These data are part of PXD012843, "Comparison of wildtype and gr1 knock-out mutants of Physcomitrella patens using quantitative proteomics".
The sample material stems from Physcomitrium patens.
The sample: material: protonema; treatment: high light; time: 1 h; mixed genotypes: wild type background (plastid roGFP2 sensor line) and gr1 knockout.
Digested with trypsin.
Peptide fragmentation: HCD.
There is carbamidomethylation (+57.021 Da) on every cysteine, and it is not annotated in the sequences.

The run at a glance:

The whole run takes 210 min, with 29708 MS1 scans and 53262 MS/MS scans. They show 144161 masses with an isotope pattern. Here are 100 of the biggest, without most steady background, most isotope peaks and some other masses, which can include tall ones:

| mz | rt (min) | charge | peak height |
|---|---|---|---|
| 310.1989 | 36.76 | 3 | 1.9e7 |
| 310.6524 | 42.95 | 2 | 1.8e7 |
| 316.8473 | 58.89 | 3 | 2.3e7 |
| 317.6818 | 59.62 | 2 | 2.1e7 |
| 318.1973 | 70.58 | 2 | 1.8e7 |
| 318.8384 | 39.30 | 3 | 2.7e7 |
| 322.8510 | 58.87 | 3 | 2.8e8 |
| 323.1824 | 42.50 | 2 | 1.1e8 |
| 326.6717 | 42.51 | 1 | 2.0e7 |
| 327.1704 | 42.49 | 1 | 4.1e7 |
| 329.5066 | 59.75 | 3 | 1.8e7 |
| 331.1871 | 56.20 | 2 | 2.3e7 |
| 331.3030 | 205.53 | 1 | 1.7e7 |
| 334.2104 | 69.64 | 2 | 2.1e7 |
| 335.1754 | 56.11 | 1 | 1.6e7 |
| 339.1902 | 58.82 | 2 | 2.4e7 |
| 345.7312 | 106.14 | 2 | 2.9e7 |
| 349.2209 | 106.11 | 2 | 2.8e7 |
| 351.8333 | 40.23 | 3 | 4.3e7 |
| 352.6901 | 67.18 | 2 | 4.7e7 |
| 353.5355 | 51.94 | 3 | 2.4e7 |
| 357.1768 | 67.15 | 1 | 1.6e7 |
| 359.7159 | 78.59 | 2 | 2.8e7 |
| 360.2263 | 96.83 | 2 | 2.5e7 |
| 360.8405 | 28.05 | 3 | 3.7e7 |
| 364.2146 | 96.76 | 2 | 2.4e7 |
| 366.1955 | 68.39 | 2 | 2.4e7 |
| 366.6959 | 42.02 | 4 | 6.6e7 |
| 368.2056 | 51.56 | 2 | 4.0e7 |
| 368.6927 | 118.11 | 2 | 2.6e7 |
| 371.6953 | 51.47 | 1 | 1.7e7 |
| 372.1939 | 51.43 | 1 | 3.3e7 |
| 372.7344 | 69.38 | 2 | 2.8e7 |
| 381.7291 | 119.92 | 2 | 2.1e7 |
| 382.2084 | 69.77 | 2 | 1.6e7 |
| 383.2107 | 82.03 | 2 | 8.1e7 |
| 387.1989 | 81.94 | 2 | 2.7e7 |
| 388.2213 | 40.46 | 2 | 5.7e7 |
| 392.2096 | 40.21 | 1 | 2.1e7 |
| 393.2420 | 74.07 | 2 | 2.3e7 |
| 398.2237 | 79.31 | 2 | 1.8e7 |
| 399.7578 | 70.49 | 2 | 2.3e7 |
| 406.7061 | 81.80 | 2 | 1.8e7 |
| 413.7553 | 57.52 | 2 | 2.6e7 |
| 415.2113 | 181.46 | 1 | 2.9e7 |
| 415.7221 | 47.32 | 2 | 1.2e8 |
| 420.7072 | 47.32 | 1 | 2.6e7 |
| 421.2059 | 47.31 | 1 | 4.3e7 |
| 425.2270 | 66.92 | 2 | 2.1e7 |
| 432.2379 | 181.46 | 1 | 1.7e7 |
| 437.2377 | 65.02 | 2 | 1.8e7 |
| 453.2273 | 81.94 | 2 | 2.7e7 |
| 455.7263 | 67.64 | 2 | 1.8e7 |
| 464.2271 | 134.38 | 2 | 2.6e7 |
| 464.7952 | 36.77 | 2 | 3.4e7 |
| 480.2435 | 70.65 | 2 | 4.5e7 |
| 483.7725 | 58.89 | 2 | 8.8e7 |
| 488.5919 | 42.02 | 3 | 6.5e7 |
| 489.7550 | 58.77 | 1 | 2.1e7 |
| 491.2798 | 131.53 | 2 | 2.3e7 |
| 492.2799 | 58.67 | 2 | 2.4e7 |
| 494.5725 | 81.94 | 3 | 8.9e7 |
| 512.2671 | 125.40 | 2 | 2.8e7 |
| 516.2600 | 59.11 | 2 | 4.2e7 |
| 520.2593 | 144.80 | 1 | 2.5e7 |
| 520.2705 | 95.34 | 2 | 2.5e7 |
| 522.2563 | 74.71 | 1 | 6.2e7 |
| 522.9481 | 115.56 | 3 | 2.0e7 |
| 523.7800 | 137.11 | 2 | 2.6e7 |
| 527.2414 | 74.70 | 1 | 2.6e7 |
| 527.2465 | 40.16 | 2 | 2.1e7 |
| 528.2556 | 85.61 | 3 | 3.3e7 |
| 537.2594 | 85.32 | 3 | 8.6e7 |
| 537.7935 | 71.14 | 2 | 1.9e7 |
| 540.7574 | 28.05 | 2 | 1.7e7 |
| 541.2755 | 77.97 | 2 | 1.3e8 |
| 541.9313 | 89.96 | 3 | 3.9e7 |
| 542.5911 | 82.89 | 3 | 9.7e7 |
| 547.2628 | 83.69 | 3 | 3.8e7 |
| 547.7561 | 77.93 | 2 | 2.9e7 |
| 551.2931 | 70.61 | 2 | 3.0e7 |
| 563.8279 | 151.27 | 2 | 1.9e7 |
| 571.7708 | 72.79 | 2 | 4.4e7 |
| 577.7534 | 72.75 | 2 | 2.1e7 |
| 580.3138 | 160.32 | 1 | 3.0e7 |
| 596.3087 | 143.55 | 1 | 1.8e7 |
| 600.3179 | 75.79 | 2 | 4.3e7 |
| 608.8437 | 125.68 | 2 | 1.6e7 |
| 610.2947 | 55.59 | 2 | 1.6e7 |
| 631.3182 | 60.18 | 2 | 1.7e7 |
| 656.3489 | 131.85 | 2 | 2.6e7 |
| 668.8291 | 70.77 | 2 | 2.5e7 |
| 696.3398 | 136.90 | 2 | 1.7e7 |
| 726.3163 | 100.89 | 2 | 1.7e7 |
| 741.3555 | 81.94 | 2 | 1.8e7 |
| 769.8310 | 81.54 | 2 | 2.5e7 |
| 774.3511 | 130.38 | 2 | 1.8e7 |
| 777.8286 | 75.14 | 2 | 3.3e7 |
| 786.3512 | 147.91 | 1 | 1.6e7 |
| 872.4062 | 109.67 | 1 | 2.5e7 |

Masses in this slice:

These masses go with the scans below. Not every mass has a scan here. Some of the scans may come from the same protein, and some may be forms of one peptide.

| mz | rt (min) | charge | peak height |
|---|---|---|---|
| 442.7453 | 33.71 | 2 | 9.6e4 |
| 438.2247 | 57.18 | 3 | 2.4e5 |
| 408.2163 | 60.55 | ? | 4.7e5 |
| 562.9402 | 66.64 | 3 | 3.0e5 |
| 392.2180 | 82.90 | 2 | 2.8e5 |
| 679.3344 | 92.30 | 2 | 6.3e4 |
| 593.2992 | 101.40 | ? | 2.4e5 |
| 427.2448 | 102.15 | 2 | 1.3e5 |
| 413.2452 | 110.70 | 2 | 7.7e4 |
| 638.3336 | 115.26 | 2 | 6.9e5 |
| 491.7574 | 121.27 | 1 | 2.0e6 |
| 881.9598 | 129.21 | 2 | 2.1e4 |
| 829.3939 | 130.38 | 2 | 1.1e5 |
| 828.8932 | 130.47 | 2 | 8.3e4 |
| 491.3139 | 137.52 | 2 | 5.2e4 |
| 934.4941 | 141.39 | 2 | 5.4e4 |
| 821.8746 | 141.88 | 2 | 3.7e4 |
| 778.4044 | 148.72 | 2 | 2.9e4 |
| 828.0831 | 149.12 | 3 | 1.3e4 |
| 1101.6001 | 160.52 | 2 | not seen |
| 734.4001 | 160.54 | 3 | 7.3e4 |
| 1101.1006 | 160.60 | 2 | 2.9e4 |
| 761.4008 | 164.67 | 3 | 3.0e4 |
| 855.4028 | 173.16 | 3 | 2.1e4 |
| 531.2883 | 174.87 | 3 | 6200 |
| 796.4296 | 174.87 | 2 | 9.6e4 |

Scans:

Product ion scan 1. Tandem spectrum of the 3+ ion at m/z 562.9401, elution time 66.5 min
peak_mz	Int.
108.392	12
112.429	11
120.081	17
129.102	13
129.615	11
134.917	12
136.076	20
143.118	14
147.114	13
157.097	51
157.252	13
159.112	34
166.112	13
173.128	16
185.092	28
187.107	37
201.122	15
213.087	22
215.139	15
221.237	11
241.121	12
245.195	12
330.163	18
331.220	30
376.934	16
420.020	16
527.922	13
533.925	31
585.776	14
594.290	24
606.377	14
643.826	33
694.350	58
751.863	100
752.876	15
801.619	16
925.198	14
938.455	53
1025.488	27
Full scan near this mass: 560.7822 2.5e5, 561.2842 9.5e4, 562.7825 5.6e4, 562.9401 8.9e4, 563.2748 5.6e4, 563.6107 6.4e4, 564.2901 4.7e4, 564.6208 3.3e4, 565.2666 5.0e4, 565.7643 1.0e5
Candidates: {"SPDTVQEIQDQDRR": "90%"}
Source protein: Bulb-type lectin domain-containing protein (LOC112274329, A0A7I4C7P8)
Peak annotations: a2 = 157.10 | y2++ = 166.11 | b2 = 185.09 | y2 = 331.22 | y13+++ = 533.93 | y9-NH3++ = 585.78 | y9++ = 594.29 | y10++ = 643.83 | y11++ = 694.35 | y12++ = 751.86

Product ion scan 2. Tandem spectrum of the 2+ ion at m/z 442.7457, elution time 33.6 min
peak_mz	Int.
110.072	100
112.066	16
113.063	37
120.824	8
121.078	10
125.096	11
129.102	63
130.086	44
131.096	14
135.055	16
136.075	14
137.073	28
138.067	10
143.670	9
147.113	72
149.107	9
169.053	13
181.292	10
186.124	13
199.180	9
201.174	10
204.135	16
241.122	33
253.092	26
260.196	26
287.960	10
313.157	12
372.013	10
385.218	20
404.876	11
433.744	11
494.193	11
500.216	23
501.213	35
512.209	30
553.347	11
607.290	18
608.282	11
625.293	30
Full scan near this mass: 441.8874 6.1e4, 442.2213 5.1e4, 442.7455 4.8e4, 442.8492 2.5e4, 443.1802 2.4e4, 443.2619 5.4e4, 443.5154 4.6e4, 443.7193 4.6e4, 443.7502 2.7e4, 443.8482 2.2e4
Candidates: {"HDTGTILK": "70%"}
Source protein: Lysine--tRNA ligase (LOC112295780, A0A2K1IXC9), if the peptide is right
Peak annotations: imm H = 110.07 | y1-H2O = 129.10 | y1-NH3 = 130.09 | y1 = 147.11 | b2 = 253.09 | y2 = 260.20 | prec-H2O++ = 433.74 | b5-H2O = 494.19 | b5 = 512.21 | b6 = 625.29

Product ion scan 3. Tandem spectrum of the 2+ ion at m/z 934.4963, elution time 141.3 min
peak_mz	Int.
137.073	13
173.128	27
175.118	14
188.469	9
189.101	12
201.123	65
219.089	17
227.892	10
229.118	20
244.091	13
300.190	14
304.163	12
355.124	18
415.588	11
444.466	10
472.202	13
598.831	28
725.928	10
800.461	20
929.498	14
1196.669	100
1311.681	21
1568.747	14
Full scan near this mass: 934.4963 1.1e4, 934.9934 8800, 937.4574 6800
Candidates: {"TVVEQDPGLEGNLLVER": "99%"}
Source protein: D-cysteine desulfhydrase (LOC112292456, A0A2K1JDW4)
Peak annotations: a2 = 173.13 | y1 = 175.12 | b2 = 201.12 | internal VE = 229.12 | internal QD = 244.09 | b3 = 300.19 | y2 = 304.16 | internal VEQD = 472.20 | y11++ = 598.83 | y7 = 800.46 | y8 = 929.50 | y11 = 1196.67 | y12 = 1311.68

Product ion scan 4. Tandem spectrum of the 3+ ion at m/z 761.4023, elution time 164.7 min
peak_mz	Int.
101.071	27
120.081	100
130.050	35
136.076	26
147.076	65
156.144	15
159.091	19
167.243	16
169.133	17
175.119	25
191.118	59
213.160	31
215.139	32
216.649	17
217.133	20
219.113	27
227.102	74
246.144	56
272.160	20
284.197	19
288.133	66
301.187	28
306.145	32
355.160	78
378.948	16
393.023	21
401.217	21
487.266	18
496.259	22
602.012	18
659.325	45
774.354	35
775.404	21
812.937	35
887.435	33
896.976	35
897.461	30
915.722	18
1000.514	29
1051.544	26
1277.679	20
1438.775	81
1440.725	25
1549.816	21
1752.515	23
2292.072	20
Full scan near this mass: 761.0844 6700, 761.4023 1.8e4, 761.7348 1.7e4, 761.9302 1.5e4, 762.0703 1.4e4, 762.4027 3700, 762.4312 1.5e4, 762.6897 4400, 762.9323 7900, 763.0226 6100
Candidates: {"AFSLAPEQPEVLLLDYPSHR": "99%"}
Source protein: Acyl-coenzyme A oxidase (LOC112290726, A9RZ70)
Peak annotations: imm Q = 101.07 | imm F = 120.08 | imm Y = 136.08 | y1 = 175.12 | a2 = 191.12 | internal VL = 213.16 | b2 = 219.11 | internal PE = 227.10 | internal SLA = 272.16 | b3-H2O = 288.13 | b3 = 306.15 | internal PEQ = 355.16 | b4-H2O = 401.22 | y4 = 496.26 | y5 = 659.33 | y6 = 774.35 | y13-NH3++ = 775.40 | y7 = 887.44 | y15++ = 896.98 | y8 = 1000.51 | y12 = 1438.78 | y13-NH3 = 1549.82

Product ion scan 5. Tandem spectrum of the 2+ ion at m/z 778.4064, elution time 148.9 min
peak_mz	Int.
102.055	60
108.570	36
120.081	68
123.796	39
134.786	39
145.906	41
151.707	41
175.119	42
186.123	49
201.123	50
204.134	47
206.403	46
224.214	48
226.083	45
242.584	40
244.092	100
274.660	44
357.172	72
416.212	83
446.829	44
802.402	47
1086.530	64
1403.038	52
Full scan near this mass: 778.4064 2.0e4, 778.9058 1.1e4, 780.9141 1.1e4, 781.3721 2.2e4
Candidates: {"ENLLNAVADVTPDGK": "90%"}
Source protein: Acyl-coenzyme A oxidase (LOC112290726, A9RZ70)
Peak annotations: a1 = 102.06 | y2-H2O = 186.12 | internal VT = 201.12 | y2 = 204.13 | b2-H2O = 226.08 | b2 = 244.09 | b3 = 357.17 | y4 = 416.21 | y8 = 802.40 | y11 = 1086.53

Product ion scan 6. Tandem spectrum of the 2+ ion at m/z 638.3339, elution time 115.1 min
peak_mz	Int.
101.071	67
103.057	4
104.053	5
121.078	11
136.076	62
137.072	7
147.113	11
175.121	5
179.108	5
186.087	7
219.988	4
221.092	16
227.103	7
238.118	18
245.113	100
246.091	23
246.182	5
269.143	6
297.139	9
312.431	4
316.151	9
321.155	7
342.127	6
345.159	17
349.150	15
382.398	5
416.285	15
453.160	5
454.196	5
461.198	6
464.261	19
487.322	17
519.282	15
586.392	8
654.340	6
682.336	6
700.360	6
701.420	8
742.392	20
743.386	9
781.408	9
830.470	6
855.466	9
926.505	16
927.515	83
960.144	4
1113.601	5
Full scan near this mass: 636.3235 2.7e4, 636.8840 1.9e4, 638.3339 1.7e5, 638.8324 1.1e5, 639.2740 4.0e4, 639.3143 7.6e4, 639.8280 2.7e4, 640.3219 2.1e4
Candidates: {"YGQPEDVAGLVK": "99%"}
Source protein: 3-oxoacyl-[acyl-carrier-protein] reductase (LOC112295544, A0A2K1J1R5)
Peak annotations: imm Q = 101.07 | imm Y = 136.08 | y1 = 147.11 | internal GQ = 186.09 | b2 = 221.09 | internal PE = 227.10 | y2 = 246.18 | a3 = 321.16 | internal PED = 342.13 | b3 = 349.15 | y4 = 416.29 | y9++ = 464.26 | y5 = 487.32 | y10-H2O++ = 519.28 | y6 = 586.39 | y7 = 701.42 | y8 = 830.47 | y9 = 927.52

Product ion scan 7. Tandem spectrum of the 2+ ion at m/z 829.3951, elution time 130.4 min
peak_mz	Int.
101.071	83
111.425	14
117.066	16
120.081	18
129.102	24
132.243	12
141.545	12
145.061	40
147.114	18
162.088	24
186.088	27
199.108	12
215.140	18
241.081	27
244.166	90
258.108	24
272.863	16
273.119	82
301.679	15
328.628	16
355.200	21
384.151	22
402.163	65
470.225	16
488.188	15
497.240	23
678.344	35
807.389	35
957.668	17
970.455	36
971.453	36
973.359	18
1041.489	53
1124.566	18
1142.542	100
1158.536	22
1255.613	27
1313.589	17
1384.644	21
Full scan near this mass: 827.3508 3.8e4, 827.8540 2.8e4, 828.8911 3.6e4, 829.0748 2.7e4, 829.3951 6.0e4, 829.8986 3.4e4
Candidates: {"SGQELTAYESFAEPK picked at isotope +1": "99%"}
Source protein: glycine--tRNA ligase (LOC112283856, A0A2K1KE97)
Peak annotations: imm Q = 101.07 | a2 = 117.07 | imm F = 120.08 | y1-H2O = 129.10 | b2 = 145.06 | y1 = 147.11 | internal GQ = 186.09 | internal LT = 215.14 | y2 = 244.17 | internal QE = 258.11 | b3 = 273.12 | y3-H2O = 355.20 | b4-H2O = 384.15 | b4 = 402.16 | b5-H2O = 497.24 | y6 = 678.34 | y7 = 807.39 | y8 = 970.46 | y8 13C = 971.45 | y9 = 1041.49 | y10 = 1142.54 | y11 = 1255.61 | y12 = 1384.64

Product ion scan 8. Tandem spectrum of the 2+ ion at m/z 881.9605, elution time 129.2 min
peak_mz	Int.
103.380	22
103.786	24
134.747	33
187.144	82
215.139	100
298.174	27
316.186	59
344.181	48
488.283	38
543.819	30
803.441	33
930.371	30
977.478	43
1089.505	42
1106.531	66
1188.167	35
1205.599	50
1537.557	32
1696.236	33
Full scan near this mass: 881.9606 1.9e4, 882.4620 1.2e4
Candidates: {"TITLEVESSDSIQNVK": "90%"}
Source protein: Ubiquitin-like domain-containing protein (LOC112277490, A9SWJ1)
Peak annotations: a2 = 187.14 | b2 = 215.14 | b3-H2O = 298.17 | b3 = 316.19 | internal TLE = 344.18 | y4 = 488.28 | y10-NH3 = 1089.51 | y10 = 1106.53 | y11 = 1205.60

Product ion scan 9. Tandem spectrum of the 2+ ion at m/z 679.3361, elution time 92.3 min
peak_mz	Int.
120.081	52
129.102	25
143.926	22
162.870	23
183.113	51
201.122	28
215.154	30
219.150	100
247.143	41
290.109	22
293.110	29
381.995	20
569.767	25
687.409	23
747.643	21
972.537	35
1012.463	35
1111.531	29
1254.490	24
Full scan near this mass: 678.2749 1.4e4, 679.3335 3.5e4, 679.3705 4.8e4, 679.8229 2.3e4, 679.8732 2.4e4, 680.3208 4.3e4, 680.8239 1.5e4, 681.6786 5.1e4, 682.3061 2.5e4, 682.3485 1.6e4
Candidates: {"VFVEYSDTAGAAK": "60%"}
Source protein: Splicing factor U2af large subunit (LOC112291581, A0A2K1JH19), if the peptide is right
Peak annotations: imm F = 120.08 | y1-H2O = 129.10 | y2-NH3 = 201.12 | a2 = 219.15 | b2 = 247.14 | b9 = 1012.46 | y11 = 1111.53

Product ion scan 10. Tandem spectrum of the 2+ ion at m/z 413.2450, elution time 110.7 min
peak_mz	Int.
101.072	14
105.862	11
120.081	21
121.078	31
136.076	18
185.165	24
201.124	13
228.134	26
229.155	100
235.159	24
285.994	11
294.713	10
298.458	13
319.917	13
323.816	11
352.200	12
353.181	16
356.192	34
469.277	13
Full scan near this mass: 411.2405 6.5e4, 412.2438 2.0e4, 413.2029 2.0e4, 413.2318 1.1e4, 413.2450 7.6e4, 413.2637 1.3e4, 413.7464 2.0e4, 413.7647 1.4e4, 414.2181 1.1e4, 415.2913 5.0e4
Candidates: {"VQQLQPL": "95%"}
Source protein: D-cysteine desulfhydrase (LOC112292456, A0A2K1JDW4)
Peak annotations: imm Q = 101.07 | b2 = 228.13 | y2 = 229.16 | b3 = 356.19 | b4 = 469.28

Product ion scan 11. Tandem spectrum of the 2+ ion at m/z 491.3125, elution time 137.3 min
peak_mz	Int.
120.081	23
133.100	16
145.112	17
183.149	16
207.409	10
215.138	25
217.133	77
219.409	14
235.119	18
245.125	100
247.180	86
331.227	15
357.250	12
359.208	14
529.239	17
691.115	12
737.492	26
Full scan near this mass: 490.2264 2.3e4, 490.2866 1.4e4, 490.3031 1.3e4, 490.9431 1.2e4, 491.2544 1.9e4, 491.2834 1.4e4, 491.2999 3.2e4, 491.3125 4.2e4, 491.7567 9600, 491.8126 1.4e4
Candidates: not identified

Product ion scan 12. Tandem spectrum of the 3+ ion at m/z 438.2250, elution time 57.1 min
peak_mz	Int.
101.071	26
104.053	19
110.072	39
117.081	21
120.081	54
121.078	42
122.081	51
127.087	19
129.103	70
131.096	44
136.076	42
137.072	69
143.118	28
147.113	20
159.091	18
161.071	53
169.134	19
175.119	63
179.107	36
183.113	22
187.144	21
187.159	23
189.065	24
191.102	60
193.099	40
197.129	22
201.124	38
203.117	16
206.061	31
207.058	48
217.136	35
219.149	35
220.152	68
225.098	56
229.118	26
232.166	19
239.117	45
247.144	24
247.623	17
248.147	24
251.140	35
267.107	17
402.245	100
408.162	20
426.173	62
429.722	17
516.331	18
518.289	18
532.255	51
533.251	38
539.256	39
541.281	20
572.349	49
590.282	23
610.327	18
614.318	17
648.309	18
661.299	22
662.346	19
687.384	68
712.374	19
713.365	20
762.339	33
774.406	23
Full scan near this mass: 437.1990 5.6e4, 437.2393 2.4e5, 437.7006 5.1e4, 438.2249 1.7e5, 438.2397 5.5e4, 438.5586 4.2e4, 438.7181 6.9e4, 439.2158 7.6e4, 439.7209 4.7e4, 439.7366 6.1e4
Candidates: {"SHSNISDGIQVR": "99%"}
Source protein: Peptidase M3A/M3B catalytic domain-containing protein (LOC112295983, A9T684)
Peak annotations: imm Q = 101.07 | imm H = 110.07 | y1 = 175.12 | b2 = 225.10 | y3 = 402.25 | b4-H2O = 408.16 | b4 = 426.17 | b5 = 539.26 | y5 = 572.35 | y6 = 687.38 | y7 = 774.41

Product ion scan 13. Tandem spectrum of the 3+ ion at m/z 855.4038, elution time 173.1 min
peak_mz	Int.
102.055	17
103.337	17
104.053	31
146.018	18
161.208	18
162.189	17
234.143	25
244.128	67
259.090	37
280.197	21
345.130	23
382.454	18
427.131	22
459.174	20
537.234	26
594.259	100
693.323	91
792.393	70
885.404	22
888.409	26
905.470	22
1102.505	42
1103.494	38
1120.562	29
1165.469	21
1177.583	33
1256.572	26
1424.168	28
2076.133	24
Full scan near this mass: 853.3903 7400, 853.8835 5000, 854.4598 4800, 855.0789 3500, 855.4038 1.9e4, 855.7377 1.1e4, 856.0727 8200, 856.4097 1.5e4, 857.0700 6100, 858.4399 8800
Candidates: {"EAEEVAQQIEEMGGSALVVGGDMSK": "90%"}
Source protein: 3-oxoacyl-[acyl-carrier-protein] reductase (LOC112295544, A0A2K1J1R5)
Peak annotations: a1 = 102.06 | imm M = 104.05 | y2 = 234.14 | internal EE = 259.09 | b4 = 459.17 | y5 = 537.23 | y6 = 594.26 | y7 = 693.32 | y8 = 792.39 | b8 = 885.40 | y9 = 905.47 | y12 = 1120.56 | y13 = 1177.58 | b11 = 1256.57

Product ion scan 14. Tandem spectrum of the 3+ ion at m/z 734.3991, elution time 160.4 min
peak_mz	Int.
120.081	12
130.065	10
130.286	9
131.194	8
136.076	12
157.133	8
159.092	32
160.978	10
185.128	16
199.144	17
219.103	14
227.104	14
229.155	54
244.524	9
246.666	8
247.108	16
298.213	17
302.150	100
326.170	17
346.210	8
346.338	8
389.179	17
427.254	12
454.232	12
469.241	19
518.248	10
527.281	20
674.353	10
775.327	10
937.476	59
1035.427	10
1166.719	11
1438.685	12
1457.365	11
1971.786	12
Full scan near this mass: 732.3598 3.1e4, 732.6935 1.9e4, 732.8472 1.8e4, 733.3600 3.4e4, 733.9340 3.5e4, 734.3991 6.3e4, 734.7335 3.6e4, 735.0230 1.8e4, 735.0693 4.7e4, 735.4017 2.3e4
Candidates: {"ALLELPEVQASLPANQPDAPK": "90%"}
Source protein: Glutathione S-transferase zeta 1 (GSTZ1, A9TX47)
Peak annotations: a2 = 157.13 | b2 = 185.13 | b3 = 298.21 | internal PEV = 326.17 | b4 = 427.25 | internal PEVQ = 454.23 | y9++ = 469.24 | y5 = 527.28 | y9 = 937.48

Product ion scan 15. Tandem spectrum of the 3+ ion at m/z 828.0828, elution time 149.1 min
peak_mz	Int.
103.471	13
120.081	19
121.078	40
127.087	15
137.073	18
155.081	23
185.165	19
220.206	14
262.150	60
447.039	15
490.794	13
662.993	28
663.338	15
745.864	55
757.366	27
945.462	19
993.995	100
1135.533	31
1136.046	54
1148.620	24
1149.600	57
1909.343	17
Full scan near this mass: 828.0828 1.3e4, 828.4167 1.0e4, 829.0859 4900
Candidates: {"VLGPEPWNVAYVEPSVRPDDSR": "60%"}
Source protein: glycine--tRNA ligase (LOC112283990, A0A2K1LC06), if the peptide is right
Peak annotations: internal GP-CO = 127.09 | internal GP = 155.08 | a2 = 185.17 | y2 = 262.15 | y13++ = 745.86 | y20+++ = 757.37 | y16++ = 945.46 | y17++ = 994.00 | y20++ = 1135.53

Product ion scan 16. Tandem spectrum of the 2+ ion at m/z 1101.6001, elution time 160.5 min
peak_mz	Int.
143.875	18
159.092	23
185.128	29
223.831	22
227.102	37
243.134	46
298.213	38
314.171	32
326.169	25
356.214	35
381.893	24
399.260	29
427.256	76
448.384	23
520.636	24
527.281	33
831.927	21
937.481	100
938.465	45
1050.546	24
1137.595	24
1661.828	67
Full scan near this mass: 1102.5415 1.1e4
Candidates: {"ALLELPEVQASLPANQPDAPK picked at isotope +1": "90%"}
Source protein: Glutathione S-transferase zeta 1 (GSTZ1, A9TX47)
Peak annotations: b2 = 185.13 | internal PE = 227.10 | internal LE = 243.13 | b3 = 298.21 | internal PEV = 326.17 | a4 = 399.26 | b4 = 427.26 | y5 = 527.28 | y9 = 937.48 | y10 = 1050.55 | y11 = 1137.60 | y16 = 1661.83

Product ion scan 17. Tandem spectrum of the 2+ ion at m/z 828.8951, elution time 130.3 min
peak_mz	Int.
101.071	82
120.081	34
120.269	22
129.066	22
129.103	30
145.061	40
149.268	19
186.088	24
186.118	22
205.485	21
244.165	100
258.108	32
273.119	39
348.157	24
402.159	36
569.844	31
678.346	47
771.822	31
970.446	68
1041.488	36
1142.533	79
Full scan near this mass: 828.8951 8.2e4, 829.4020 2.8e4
Candidates: {"SGQELTAYESFAEPK": "99%"}
Source protein: glycine--tRNA ligase (LOC112283856, A0A2K1KE97)
Peak annotations: imm Q = 101.07 | imm F = 120.08 | y1-H2O = 129.10 | b2 = 145.06 | internal GQ = 186.09 | y2 = 244.17 | internal QE = 258.11 | b3 = 273.12 | internal FAE = 348.16 | b4 = 402.16 | y6 = 678.35 | y8 = 970.45 | y9 = 1041.49 | y10 = 1142.53

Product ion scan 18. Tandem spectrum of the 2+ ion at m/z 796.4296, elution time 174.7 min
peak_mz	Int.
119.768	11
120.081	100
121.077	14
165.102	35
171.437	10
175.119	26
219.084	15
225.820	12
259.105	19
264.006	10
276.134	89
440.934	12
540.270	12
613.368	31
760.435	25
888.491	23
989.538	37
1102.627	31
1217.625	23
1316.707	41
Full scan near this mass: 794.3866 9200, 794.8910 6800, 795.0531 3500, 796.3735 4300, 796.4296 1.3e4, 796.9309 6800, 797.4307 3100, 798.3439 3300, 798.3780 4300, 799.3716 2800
Candidates: {"FQVDLTQFPIIDR": "99%"}
Source protein: Glutathione S-transferase zeta 1 (GSTZ1, A9TX47)
Peak annotations: imm F = 120.08 | y1 = 175.12 | b2-NH3 = 259.11 | b2 = 276.13 | y5 = 613.37 | y6 = 760.44 | y7 = 888.49 | y8 = 989.54 | y9 = 1102.63 | y11 = 1316.71

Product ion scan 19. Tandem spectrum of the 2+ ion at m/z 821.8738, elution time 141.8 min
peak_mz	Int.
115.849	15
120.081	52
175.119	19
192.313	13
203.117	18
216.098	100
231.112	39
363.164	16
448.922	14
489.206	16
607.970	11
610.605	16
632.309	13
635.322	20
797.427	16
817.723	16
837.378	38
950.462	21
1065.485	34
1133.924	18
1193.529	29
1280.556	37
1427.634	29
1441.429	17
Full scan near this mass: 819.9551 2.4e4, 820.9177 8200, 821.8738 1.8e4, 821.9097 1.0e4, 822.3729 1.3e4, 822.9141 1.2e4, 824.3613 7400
Candidates: {"TNFSGADLSDTLMDR": "99%"}
Source protein: Thylakoid lumenal protein TL20.3, chloroplastic (LOC112274597, A0A2K1ISF1)
Peak annotations: imm F = 120.08 | y1 = 175.12 | b2 = 216.10 | b3 = 363.16 | b5-H2O = 489.21 | y5 = 635.32 | y7 = 837.38 | y8 = 950.46 | y9 = 1065.49 | y11 = 1193.53 | y12 = 1280.56 | y13 = 1427.63

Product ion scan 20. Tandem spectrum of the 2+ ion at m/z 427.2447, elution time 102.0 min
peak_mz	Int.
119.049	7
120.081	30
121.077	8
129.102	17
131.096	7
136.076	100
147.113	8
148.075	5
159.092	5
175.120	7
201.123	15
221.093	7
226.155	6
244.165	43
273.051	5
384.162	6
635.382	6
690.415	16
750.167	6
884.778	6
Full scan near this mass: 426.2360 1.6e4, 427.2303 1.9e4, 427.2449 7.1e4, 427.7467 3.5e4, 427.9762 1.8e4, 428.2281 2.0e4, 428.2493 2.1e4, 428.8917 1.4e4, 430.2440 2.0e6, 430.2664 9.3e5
Candidates: {"YGYLLPK": "99%"}
Source protein: Acyl-coenzyme A oxidase (LOC112290726, A9RZ70)
Peak annotations: y1-H2O = 129.10 | imm Y = 136.08 | y1 = 147.11 | b2 = 221.09 | y2-H2O = 226.16 | y2 = 244.17 | y6 = 690.42

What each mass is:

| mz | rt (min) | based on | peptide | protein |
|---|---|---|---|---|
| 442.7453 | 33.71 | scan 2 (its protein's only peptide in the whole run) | HDTGTILK (uncertain) | Lysine--tRNA ligase (A0A2K1IXC9), if the peptide is right (rests on one peptide) |
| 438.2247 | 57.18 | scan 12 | SHSNISDGIQVR | Peptidase M3A/M3B catalytic domain-containing protein (A9T684) |
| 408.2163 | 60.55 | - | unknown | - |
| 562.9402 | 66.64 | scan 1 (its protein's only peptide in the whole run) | SPDTVQEIQDQDRR | Bulb-type lectin domain-containing protein (A0A7I4C7P8) (rests on one peptide) |
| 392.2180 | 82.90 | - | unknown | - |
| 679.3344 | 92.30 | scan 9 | VFVEYSDTAGAAK (uncertain) | Splicing factor U2af large subunit (A0A2K1JH19), if the peptide is right |
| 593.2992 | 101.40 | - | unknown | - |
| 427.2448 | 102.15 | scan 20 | YGYLLPK | Acyl-coenzyme A oxidase (A9RZ70) |
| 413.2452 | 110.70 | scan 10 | VQQLQPL | D-cysteine desulfhydrase (A0A2K1JDW4) |
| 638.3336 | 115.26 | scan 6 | YGQPEDVAGLVK | 3-oxoacyl-[acyl-carrier-protein] reductase (A0A2K1J1R5) |
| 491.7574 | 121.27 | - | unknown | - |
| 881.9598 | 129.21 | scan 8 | TITLEVESSDSIQNVK | Ubiquitin-like domain-containing protein (A9SWJ1) |
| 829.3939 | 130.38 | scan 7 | SGQELTAYESFAEPK picked at isotope +1 | glycine--tRNA ligase (A0A2K1KE97) |
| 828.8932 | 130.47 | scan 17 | SGQELTAYESFAEPK | glycine--tRNA ligase (A0A2K1KE97) |
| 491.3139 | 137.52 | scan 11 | unknown | - |
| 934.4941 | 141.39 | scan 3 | TVVEQDPGLEGNLLVER | D-cysteine desulfhydrase (A0A2K1JDW4) |
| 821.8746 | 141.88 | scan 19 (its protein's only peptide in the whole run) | TNFSGADLSDTLMDR | Thylakoid lumenal protein TL20.3, chloroplastic (A0A2K1ISF1) (rests on one peptide) |
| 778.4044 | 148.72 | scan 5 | ENLLNAVADVTPDGK | Acyl-coenzyme A oxidase (A9RZ70) |
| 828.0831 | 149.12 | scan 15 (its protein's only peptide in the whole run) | VLGPEPWNVAYVEPSVRPDDSR (uncertain) | glycine--tRNA ligase (A0A2K1LC06), if the peptide is right (rests on one peptide) |
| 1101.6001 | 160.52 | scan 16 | ALLELPEVQASLPANQPDAPK picked at isotope +1 | GSTZ1 |
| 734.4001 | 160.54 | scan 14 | ALLELPEVQASLPANQPDAPK | GSTZ1 |
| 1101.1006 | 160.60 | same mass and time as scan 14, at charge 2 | ALLELPEVQASLPANQPDAPK | GSTZ1 |
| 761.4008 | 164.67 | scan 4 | AFSLAPEQPEVLLLDYPSHR | Acyl-coenzyme A oxidase (A9RZ70) |
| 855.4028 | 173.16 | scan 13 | EAEEVAQQIEEMGGSALVVGGDMSK | 3-oxoacyl-[acyl-carrier-protein] reductase (A0A2K1J1R5) |
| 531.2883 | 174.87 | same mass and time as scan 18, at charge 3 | FQVDLTQFPIIDR | GSTZ1 |
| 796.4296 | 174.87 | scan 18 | FQVDLTQFPIIDR | GSTZ1 |

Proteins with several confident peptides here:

- Scans 3 and 10: 2 peptides of D-cysteine desulfhydrase (LOC112292456, A0A2K1JDW4). These scans cover residues 207-223 and 435-441 of its 465 residues.
- Scans 4, 5 and 20: 3 peptides of Acyl-coenzyme A oxidase (LOC112290726, A9RZ70). These scans cover residues 304-318, 368-387 and 623-629 of its 680 residues.
- Scans 6 and 13: 2 peptides of 3-oxoacyl-[acyl-carrier-protein] reductase (LOC112295544, A0A2K1J1R5). These scans cover residues 124-148 and 295-306 of its 330 residues.
- Scans 14, 16 and 18: 2 peptides of Glutathione S-transferase zeta 1 (GSTZ1, A9TX47). These scans cover residues 189-201 and 205-225 of its 225 residues.